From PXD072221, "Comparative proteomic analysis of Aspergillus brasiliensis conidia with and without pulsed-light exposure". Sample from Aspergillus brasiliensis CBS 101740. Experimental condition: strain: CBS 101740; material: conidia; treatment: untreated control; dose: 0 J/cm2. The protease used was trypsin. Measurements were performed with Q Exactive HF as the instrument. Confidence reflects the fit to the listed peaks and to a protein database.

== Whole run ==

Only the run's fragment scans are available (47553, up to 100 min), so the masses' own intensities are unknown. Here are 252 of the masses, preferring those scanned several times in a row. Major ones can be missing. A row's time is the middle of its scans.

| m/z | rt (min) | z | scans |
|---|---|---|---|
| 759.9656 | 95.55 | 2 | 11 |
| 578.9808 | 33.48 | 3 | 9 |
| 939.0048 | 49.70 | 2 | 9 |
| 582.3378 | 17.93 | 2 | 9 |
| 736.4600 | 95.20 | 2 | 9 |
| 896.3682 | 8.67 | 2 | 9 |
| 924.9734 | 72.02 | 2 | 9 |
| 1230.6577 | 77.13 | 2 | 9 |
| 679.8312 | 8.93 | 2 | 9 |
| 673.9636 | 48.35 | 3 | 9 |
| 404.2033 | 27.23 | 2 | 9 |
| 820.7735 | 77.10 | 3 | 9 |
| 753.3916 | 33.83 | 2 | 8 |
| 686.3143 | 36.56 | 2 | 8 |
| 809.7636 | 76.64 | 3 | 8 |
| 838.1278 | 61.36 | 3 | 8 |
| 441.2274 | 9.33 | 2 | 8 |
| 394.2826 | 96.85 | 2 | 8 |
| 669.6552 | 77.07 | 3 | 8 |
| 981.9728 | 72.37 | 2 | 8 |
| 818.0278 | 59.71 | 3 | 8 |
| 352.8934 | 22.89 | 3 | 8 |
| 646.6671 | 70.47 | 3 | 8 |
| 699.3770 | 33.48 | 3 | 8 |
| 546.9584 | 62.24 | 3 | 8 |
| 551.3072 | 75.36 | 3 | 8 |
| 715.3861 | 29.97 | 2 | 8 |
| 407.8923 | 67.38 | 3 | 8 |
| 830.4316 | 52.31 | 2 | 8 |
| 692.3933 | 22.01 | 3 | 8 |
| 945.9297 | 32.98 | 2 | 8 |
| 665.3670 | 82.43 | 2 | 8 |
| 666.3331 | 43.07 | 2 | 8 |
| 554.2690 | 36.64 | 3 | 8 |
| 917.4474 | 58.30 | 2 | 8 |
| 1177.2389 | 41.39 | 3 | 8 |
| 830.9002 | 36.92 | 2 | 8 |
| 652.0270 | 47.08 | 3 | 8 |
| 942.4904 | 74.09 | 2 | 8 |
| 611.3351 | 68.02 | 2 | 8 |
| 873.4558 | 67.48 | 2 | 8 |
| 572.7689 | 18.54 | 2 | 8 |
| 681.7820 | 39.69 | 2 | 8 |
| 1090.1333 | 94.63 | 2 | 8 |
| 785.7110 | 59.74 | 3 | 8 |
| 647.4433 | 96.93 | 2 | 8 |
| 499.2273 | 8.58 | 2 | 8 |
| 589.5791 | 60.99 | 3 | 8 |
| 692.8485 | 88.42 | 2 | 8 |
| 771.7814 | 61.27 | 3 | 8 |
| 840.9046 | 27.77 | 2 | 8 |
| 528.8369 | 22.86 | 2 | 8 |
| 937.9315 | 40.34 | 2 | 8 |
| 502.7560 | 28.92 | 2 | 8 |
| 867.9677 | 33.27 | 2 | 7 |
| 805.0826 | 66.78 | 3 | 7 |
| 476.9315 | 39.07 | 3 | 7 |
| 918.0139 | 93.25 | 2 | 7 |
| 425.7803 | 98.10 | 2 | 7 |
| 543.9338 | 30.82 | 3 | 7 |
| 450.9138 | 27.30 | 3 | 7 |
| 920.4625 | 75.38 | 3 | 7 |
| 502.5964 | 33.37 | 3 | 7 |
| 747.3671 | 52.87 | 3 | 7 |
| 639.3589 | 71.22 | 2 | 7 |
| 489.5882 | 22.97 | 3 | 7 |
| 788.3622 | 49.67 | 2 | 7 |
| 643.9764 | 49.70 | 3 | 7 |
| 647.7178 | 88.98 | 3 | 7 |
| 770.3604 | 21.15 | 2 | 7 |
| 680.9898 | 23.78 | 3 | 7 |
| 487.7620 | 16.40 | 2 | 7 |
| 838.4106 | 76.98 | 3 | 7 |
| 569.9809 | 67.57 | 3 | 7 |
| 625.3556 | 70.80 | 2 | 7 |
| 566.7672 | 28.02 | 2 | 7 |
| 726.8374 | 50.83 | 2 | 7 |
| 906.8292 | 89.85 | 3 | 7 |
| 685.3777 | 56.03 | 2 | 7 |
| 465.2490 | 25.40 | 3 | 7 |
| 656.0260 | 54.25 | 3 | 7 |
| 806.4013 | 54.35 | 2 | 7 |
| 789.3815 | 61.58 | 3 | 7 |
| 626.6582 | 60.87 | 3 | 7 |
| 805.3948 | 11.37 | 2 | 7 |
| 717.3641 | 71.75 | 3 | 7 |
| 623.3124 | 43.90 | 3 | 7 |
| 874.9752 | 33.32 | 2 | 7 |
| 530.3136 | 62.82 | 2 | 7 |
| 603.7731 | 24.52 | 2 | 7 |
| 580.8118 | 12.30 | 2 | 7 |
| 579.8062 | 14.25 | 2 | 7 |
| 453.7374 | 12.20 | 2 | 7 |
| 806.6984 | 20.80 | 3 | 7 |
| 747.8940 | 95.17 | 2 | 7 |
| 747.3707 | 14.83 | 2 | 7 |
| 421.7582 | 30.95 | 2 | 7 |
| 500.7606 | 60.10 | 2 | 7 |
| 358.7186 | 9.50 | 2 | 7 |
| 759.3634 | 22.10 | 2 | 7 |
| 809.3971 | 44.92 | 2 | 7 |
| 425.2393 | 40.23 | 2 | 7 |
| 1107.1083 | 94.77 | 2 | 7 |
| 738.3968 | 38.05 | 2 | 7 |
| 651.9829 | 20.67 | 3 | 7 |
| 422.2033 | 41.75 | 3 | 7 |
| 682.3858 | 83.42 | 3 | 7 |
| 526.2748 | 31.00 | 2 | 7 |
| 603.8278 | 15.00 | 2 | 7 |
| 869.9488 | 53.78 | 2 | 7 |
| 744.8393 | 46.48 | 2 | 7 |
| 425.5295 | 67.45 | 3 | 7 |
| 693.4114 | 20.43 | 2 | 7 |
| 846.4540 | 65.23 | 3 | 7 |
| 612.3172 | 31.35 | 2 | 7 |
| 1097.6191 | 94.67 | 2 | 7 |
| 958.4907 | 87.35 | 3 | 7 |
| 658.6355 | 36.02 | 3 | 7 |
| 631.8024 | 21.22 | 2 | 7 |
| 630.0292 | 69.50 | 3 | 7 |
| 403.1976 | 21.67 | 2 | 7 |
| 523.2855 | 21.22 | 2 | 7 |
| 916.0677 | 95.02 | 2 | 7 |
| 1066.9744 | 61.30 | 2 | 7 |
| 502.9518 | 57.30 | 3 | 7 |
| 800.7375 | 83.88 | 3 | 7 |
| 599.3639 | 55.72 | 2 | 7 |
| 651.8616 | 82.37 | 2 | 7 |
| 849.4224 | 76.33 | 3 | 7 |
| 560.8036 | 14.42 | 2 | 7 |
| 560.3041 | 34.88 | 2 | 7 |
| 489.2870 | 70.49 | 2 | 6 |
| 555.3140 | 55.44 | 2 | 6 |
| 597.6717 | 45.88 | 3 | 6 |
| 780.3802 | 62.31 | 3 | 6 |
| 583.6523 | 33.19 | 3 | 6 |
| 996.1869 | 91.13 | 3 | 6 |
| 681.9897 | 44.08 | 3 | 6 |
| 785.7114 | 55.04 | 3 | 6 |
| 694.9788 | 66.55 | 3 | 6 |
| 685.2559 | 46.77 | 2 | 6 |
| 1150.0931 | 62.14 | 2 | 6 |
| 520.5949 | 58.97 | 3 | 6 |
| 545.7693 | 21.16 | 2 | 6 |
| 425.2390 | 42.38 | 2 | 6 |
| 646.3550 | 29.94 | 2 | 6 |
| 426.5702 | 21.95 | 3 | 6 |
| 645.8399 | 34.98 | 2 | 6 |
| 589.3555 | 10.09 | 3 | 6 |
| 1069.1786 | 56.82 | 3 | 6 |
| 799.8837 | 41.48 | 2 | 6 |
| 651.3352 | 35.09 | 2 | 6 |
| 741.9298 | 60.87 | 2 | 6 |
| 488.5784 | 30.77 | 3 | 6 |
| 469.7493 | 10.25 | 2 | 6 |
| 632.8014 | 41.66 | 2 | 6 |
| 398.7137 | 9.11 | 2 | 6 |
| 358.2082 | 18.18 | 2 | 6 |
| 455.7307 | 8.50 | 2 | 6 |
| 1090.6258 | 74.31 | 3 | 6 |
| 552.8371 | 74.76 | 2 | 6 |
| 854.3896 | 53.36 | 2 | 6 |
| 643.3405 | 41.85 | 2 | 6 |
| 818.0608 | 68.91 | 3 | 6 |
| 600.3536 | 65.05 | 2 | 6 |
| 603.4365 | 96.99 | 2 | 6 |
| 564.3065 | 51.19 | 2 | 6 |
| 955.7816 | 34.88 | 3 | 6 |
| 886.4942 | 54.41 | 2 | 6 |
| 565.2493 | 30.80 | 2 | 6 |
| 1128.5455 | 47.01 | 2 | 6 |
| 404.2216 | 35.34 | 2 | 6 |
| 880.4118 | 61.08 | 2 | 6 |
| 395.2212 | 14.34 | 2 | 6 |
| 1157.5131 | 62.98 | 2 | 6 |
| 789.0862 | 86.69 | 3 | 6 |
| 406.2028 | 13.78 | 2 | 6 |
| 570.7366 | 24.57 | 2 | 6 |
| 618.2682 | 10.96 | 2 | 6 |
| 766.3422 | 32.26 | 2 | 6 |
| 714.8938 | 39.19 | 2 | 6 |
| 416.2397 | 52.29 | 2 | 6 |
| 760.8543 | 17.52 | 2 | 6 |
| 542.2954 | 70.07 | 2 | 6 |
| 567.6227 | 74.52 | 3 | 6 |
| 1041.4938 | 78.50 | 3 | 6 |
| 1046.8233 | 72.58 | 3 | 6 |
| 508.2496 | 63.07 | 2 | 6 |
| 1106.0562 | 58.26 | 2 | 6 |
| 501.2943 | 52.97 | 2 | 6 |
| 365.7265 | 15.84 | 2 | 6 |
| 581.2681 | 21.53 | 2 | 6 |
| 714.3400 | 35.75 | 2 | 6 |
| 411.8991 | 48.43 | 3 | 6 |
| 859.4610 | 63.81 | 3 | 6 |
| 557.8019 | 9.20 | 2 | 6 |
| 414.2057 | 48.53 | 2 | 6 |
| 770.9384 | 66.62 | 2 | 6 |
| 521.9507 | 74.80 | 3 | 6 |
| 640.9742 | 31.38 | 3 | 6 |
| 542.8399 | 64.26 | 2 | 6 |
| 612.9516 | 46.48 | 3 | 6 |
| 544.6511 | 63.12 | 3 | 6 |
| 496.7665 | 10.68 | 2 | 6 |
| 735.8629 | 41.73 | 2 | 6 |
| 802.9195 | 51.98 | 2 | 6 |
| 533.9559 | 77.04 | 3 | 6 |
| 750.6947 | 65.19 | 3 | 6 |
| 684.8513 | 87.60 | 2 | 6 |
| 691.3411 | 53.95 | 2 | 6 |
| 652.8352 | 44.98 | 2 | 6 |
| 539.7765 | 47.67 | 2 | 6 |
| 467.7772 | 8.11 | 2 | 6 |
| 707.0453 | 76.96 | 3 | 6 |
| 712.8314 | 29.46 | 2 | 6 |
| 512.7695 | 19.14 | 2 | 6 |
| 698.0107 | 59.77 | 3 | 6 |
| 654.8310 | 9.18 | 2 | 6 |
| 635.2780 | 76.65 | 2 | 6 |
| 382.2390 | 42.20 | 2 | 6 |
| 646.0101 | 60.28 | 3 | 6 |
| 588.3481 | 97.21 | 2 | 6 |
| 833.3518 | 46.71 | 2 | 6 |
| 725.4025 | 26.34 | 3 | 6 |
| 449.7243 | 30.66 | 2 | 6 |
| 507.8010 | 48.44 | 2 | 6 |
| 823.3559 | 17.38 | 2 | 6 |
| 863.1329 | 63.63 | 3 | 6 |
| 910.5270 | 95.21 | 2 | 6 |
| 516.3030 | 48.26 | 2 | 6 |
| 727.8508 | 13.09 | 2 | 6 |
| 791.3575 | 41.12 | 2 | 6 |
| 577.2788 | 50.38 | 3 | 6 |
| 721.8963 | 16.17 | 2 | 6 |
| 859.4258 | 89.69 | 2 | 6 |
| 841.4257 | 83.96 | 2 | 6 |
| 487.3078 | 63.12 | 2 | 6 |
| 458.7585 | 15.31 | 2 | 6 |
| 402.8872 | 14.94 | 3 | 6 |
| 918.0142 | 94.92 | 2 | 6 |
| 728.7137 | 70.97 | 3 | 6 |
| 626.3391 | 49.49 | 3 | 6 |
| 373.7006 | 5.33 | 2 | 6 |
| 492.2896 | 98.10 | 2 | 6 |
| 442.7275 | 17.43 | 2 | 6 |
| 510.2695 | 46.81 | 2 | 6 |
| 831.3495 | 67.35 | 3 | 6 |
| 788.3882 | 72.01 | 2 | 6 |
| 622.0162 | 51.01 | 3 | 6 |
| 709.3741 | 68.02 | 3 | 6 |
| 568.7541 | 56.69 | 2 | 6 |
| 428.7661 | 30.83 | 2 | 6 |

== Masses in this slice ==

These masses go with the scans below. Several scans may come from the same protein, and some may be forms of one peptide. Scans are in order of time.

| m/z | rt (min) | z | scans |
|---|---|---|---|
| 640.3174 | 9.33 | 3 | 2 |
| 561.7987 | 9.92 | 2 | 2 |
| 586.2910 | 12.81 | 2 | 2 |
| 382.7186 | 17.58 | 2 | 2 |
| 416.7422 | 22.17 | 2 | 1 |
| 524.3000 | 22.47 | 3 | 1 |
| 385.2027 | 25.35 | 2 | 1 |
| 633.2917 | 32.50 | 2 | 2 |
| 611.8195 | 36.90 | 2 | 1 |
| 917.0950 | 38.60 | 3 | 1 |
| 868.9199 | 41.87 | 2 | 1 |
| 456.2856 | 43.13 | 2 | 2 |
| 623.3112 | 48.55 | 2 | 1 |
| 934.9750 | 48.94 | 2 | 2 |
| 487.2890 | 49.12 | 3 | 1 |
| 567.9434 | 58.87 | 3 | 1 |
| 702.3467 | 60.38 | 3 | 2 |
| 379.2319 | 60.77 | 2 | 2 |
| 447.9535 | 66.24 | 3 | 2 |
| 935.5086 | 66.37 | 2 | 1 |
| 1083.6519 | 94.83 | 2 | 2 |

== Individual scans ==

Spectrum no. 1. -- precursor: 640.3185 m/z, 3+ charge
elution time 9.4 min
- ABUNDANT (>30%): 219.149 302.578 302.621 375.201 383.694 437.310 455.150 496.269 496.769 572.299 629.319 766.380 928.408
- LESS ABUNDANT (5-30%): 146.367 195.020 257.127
Explained peaks:
y6 572.299
y7 629.319
y8 766.380
y8^2+ 383.694
y10^2+ 496.269
b3 375.201
b8 928.408
a2 219.149
int HSDD 455.150
y10^2+ isotope 496.769
Assignment: VFQVHSDDPKHGPPGSSK
Confidence: 0.90

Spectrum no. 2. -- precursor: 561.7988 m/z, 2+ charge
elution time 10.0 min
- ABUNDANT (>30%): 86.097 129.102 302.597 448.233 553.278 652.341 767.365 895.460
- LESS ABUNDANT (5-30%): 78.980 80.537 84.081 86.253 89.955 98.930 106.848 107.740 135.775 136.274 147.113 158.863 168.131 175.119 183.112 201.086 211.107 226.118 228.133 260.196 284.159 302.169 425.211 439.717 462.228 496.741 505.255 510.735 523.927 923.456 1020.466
Explained peaks:
y1 175.119
y3 425.211
y4 553.278
y5 652.341
y6 767.365
y7 895.460
y7^2+ 448.233
y8^2+ 505.255
b2 228.133
y7-NH3^2+ 439.717
y8-NH3^2+ 496.741
b2-NH3 211.107
Imm-K-NH3 84.081
Imm-L/I 86.097
Assignment: LNKDVQSYR
Confidence: 0.99

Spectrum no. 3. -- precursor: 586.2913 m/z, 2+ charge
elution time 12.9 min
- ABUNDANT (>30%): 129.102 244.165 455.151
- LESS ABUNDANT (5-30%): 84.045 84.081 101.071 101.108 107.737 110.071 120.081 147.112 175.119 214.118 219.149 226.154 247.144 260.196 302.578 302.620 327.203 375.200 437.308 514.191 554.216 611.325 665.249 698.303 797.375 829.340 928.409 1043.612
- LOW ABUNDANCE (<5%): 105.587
Explained peaks:
y1 147.112
y2 244.165
y6 698.303
y7 797.375
b2 247.144
b3 375.200
b5 611.325
b8 928.409
y1-H2O 129.102
y2-H2O 226.154
a2 219.149
int HSDD 455.151
Imm-Q-NH3 84.045
Imm-K-NH3 84.081
Imm-Q 101.071
Imm-K 101.108
Imm-H 110.071
Imm-F 120.081
Assignment: VFQVHSDDPK
Confidence: 0.99

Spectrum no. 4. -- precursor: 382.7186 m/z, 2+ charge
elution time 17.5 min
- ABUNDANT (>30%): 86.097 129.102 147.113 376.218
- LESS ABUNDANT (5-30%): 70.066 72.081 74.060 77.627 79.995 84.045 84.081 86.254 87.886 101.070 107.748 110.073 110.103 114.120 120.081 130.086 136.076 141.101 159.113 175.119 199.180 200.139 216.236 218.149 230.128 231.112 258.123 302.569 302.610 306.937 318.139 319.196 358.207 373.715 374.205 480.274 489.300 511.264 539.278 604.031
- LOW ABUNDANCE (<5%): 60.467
Explained peaks:
y1 147.113
y2 218.149
y3 319.196
y4 376.218
y5 489.300
y1-H2O 129.102
y1-NH3 130.086
y2-H2O 200.139
y4-H2O 358.207
b2-H2O 258.123
a1 101.070
prec-H2O^2+ 373.715
prec-NH3^2+ 374.205
Imm-T 74.060
Imm-Q-NH3 84.045
Imm-K-NH3 84.081
Imm-L/I 86.097
Imm-F 120.081
Assignment: QFLGTAK
Confidence: 0.98

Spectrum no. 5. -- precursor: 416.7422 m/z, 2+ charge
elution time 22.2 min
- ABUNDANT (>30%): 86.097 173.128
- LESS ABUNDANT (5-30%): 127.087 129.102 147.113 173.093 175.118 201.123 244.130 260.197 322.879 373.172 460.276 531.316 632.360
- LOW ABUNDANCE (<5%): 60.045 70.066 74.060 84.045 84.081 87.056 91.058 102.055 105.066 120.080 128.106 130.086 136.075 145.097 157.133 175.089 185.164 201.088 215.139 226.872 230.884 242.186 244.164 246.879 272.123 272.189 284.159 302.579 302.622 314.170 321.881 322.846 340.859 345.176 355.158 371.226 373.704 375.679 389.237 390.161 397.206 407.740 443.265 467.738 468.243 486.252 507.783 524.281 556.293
Explained peaks:
y1 147.113
y2 260.197
y3 389.237
y4 460.276
y5 531.316
y6 632.360
b2 201.123
y1-H2O 129.102
y1-NH3 130.086
y2-H2O 242.186
y3-H2O 371.226
b3-H2O 284.159
a1 60.045
a2 173.128
prec-H2O^2+ 407.740
int TA-CO 145.097
int TA 173.093
int AE 201.088
int IT 215.139
int TAA 244.130
int AAE 272.123
int AEL 314.170
int TAAE 373.172
Imm-T 74.060
Imm-E-H2O 84.045
Imm-K-NH3 84.081
Imm-L/I 86.097
Imm-E 102.055
Assignment: SITAAELK
Confidence: 0.99

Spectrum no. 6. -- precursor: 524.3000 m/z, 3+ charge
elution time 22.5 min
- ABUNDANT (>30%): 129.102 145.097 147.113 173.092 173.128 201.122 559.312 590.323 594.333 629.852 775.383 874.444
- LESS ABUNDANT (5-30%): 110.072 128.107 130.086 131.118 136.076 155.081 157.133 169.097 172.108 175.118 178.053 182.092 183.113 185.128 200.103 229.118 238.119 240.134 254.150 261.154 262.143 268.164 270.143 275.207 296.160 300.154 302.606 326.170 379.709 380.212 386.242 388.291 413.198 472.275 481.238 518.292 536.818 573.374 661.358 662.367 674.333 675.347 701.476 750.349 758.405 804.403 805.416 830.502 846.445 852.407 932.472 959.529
Explained peaks:
y1 147.113
y2 275.207
y3 388.291
y5 573.374
y7 830.502
y9^2+ 536.818
y10^2+ 594.333
y11^2+ 629.852
b2 200.103
y1-H2O 129.102
y1-NH3 130.086
b2-H2O 182.092
b3-NH3 296.160
b5-H2O 481.238
b8-H2O 852.407
a2 172.108
prec-H2O^3+ 518.292
int LAD 300.154
Assignment: QALADLEEKGQIKK
Confidence: 0.99
Likely co-fragmented peptide: ATVTDSPLDK (2+), giving b2 173.092, y4 472.275, y6 674.333, y7 775.383, y8 874.444

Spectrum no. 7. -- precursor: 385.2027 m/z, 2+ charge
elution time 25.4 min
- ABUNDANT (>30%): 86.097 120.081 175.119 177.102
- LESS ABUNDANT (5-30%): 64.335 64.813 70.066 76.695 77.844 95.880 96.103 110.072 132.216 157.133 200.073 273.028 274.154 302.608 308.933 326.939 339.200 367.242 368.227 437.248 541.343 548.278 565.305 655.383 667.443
Explained peaks: none
Assignment: unidentified

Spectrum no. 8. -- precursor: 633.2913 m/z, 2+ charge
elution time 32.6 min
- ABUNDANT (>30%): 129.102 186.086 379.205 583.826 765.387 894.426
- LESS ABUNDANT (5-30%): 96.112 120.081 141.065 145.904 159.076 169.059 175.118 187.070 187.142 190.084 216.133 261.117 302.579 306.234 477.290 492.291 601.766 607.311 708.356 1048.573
Explained peaks:
y1 175.118
y3 379.205
y4 492.291
y5 607.311
y6 708.356
y7 765.387
y8 894.426
b2 187.070
b2-H2O 169.059
a2 159.076
int GQ 186.086
Imm-F 120.081
Assignment: ADGQEGTDIGFR
Confidence: 0.99

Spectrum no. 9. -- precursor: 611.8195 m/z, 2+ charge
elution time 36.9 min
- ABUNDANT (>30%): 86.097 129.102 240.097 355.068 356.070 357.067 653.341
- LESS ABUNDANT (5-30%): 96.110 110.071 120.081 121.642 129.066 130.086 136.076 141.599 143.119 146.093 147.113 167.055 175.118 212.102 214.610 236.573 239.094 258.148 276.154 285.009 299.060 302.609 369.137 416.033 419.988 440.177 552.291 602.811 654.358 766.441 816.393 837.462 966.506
Explained peaks:
y1 147.113
y2 276.154
y4 552.291
y5 653.341
y6 766.441
y7 837.462
y8 966.506
y1-H2O 129.102
y1-NH3 130.086
y2-H2O 258.148
b2-NH3 240.097
b3-NH3 369.137
b4-NH3 440.177
b7-H2O 816.393
prec-H2O^2+ 602.811
Imm-L/I 86.097
Imm-Y 136.076
Assignment: QQEAITYLEK
Confidence: 0.99

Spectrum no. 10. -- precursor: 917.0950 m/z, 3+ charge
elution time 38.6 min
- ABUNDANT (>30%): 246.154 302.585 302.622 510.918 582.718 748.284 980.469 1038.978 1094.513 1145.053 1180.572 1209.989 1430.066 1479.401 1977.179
Explained peaks:
y2 246.154
y16^2+ 980.469
y18^2+ 1094.513
y19^2+ 1145.053
y20^2+ 1180.572
Assignment: EMQATLDQQSENLREDKEEIDAR isolated at M+1
Confidence: 0.55

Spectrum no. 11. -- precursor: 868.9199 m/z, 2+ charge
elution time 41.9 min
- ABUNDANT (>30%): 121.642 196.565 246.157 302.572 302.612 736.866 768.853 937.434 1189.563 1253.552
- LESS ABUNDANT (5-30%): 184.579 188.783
Explained peaks:
y2 246.157
y9 937.434
y12 1253.552
y15^2+ 768.853
y12-CH4SO 1189.563
y15-CH4SO^2+ 736.866
Assignment: ISPSVGC(cam)VM(ox)TGSIADAR
Confidence: 0.90

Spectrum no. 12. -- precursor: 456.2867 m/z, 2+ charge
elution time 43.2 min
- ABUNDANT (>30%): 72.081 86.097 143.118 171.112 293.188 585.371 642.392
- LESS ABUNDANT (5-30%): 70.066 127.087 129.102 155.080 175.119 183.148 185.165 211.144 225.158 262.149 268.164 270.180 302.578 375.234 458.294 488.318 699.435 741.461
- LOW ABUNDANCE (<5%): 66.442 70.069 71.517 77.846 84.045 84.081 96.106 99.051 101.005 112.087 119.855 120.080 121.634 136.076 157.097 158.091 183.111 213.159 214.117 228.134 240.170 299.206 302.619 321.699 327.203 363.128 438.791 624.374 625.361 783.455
Explained peaks:
y1 175.119
y2 262.149
y3 375.234
y4 488.318
y5 585.371
y5^2+ 293.188
y6 642.392
y6^2+ 321.699
y7 741.461
b2 171.112
b3 270.180
b4 327.203
y1-NH3 158.091
y6-H2O 624.374
y6-NH3 625.361
a2 143.118
a4 299.206
int GP-CO 127.087
int VG-CO 129.102
int GP 155.080
int VG 157.097
int PI-CO 183.148
int LV-CO 185.165
int PI 211.144
int LV 213.159
int GPI 268.164
Imm-P 70.066
Imm-V 72.081
Imm-L/I 86.097
Imm-R-NH3 112.087
Assignment: GLVGPIISR
Confidence: 0.99

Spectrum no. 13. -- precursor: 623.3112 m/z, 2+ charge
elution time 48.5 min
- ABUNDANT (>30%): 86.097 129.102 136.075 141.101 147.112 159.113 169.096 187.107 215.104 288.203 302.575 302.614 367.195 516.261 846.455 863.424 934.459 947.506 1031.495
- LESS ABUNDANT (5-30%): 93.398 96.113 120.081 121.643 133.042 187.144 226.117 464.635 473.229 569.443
Explained peaks:
y1 147.112
y3 367.195
y7 863.424
y8 934.459
y9^2+ 516.261
b2 215.104
y1-H2O 129.102
a2 187.107
int PAG 226.117
Imm-L/I 86.097
Imm-Y 136.075
Assignment: VDPAGYYIGYK
Confidence: 0.99

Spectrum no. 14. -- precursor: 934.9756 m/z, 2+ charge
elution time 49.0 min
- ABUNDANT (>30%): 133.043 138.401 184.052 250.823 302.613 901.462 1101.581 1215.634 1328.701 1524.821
Explained peaks:
y8 901.462
y10 1101.581
y11 1215.634
y12 1328.701
y14 1524.821
Imm-C(cam) 133.043
Assignment: SPC(cam)PVLNSLANHGYIAR
Confidence: 0.90

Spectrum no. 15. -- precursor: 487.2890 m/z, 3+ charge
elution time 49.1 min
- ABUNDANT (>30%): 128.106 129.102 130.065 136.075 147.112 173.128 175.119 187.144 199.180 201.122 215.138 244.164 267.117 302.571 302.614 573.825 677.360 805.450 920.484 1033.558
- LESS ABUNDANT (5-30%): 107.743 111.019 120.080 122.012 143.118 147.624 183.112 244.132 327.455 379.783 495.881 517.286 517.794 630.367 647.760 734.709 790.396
Explained peaks:
y1 147.112
y2 244.164
y6 677.360
y7 805.450
y8 920.484
y9 1033.558
y9^2+ 517.286
y10^2+ 573.825
y11^2+ 630.367
b2 201.122
y1-H2O 129.102
b2-H2O 183.112
a2 173.128
Imm-F 120.080
Assignment: VTILLDKFTGQPK
Confidence: 0.99

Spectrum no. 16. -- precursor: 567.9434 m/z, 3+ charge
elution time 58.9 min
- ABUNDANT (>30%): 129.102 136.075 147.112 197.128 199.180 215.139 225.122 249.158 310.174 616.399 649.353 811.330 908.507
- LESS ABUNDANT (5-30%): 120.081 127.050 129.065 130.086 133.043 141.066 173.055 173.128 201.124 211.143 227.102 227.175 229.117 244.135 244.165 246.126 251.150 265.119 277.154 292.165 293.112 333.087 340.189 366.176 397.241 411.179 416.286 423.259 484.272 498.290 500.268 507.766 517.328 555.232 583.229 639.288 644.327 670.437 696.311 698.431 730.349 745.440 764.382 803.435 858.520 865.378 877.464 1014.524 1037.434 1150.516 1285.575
Explained peaks:
y1 147.112
y2 310.174
y3 423.259
y5 649.353
y6 764.382
y7 877.464
y8 1014.524
y8^2+ 507.766
y10^2+ 644.327
y12^2+ 730.349
b10 1150.516
y1-H2O 129.102
y1-NH3 130.086
y2-H2O 292.165
b2-H2O 225.122
a2 215.139
int GDC(cam) 333.087
int PEL 340.189
int HLD 366.176
int C(cam)IH 411.179
Imm-C(cam) 133.043
Imm-Y 136.075
Assignment: ELGDC(cam)IHLDPELYK
Confidence: 0.99

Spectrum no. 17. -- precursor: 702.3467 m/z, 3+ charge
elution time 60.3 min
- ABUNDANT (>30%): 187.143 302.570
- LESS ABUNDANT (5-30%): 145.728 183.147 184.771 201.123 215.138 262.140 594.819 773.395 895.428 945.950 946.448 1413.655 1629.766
Explained peaks:
y2 262.140
y10^2+ 594.819
y13^2+ 773.395
y15^2+ 895.428
y16^2+ 945.950
b2 215.138
a2 187.143
int IS 201.123
y16^2+ isotope 946.448
Assignment: TLTEDEIDERLQAISEKD
Confidence: 0.90

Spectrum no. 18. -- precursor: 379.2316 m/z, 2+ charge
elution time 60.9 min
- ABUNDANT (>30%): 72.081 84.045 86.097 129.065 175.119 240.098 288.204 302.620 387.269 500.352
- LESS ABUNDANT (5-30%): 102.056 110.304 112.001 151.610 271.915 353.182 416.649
Explained peaks:
y1 175.119
y3 387.269
y4 500.352
b2 129.065
b3-H2O 240.098
b4-H2O 353.182
Imm-V 72.081
Imm-E-H2O 84.045
Imm-L/I 86.097
Imm-E 102.056
Assignment: GAEIIVR
Confidence: 0.95

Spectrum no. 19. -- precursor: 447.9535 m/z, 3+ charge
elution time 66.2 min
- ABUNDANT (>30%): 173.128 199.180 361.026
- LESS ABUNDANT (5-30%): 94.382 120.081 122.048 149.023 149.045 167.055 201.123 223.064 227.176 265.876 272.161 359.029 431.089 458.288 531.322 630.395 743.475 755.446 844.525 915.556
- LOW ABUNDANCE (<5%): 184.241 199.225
Explained peaks:
y4 531.322
y5 630.395
y6 743.475
y7 844.525
y8 915.556
y8^2+ 458.288
b2 227.176
a2 199.180
int TVA 272.161
Assignment: LITVATLVDRLK
Confidence: 0.99

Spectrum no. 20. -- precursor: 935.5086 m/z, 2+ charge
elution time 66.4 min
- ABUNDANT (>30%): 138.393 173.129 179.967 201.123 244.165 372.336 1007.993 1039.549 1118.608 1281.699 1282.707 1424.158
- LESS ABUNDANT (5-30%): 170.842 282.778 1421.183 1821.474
Explained peaks:
y2 244.165
y12 1281.699
b2 201.123
a2 173.129
y12 isotope 1282.707
Assignment: TVITGDPNLSLEEVGVPK isolated at M+2
Confidence: 0.60

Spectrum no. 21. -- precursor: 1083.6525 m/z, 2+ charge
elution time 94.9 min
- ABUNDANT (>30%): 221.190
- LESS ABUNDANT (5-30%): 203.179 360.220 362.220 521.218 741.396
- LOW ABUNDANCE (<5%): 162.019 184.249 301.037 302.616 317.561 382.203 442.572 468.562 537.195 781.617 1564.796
Explained peaks: none
Assignment: none found

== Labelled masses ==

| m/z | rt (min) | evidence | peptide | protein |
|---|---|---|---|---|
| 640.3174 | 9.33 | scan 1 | VFQVHSDDPKHGPPGSSK | Heme haloperoxidase family profile domain-containing protein (A0A1L9UVW2) |
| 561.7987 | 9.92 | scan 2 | LNKDVQSYR | 40S ribosomal protein S25 (A0A1L9US89) |
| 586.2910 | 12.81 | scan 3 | VFQVHSDDPK | Heme haloperoxidase family profile domain-containing protein (A0A1L9UVW2) |
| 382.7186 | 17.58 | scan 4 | QFLGTAK | Heme haloperoxidase family profile domain-containing protein (A0A1L9UVW2) |
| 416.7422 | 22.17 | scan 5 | SITAAELK | Heme haloperoxidase family profile domain-containing protein (A0A1L9UVW2) |
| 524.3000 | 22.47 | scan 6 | QALADLEEKGQIKK | 40S ribosomal protein S25 (A0A1L9US89) |
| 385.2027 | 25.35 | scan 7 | unknown | - |
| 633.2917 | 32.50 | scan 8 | ADGQEGTDIGFR | Proteasome subunit alpha type (A0A1L9UWU6) |
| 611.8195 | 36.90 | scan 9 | QQEAITYLEK | Proteasome subunit alpha type (A0A1L9UWU6) |
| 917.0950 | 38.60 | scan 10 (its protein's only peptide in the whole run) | EMQATLDQQSENLREDKEEIDAR isolated at M+1 (uncertain) | RRM domain-containing protein (A0A1L9UQJ6), if the peptide is right (rests on one peptide) |
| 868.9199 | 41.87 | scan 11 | ISPSVGC(cam)VM(ox)TGSIADAR | Proteasome subunit alpha type (A0A1L9UWU6) |
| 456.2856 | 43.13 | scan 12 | GLVGPIISR | Nucleoside diphosphate kinase (A0A1L9UCF2) |
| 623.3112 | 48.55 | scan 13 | VDPAGYYIGYK | Proteasome subunit alpha type (A0A1L9UWU6) |
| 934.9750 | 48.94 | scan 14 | SPC(cam)PVLNSLANHGYIAR | Heme haloperoxidase family profile domain-containing protein (A0A1L9UVW2) |
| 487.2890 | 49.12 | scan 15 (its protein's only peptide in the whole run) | VTILLDKFTGQPK | RRM domain-containing protein (A0A1L9UQJ6) (rests on one peptide) |
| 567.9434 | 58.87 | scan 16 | ELGDC(cam)IHLDPELYK | Heme haloperoxidase family profile domain-containing protein (A0A1L9UVW2) |
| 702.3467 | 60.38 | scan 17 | TLTEDEIDERLQAISEKD | Proteasome subunit alpha type (A0A1L9UWU6) |
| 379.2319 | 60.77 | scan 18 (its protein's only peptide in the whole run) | GAEIIVR | alpha-L-rhamnosidase (A0A1L9U2K0) (rests on one peptide) |
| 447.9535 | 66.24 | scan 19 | LITVATLVDRLK | 40S ribosomal protein S25 (A0A1L9US89) |
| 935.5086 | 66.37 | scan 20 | TVITGDPNLSLEEVGVPK isolated at M+2 (uncertain) | DNA-directed RNA polymerase subunit (A0A1L9URG2), if the peptide is right |
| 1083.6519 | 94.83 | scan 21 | unknown | - |

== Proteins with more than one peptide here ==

- Scans 1, 3, 4, 5, 14 and 16: 6 peptides of Heme haloperoxidase family profile domain-containing protein (ASPBRDRAFT_192007, A0A1L9UVW2). These scans cover residues 18-34, 38-45, 65-82 and 122-142 of its 244 residues.
- Scans 2, 6 and 19: 3 peptides of 40S ribosomal protein S25 (ASPBRDRAFT_39634, A0A1L9US89). These scans cover residues 18-38 and 46-59 of its 87 residues.
- Scans 8, 9, 11, 13 and 17: 5 peptides of Proteasome subunit alpha type (ASPBRDRAFT_51778, A0A1L9UWU6). These scans cover residues 69-85, 151-161, 169-178 and 224-253 of its 253 residues.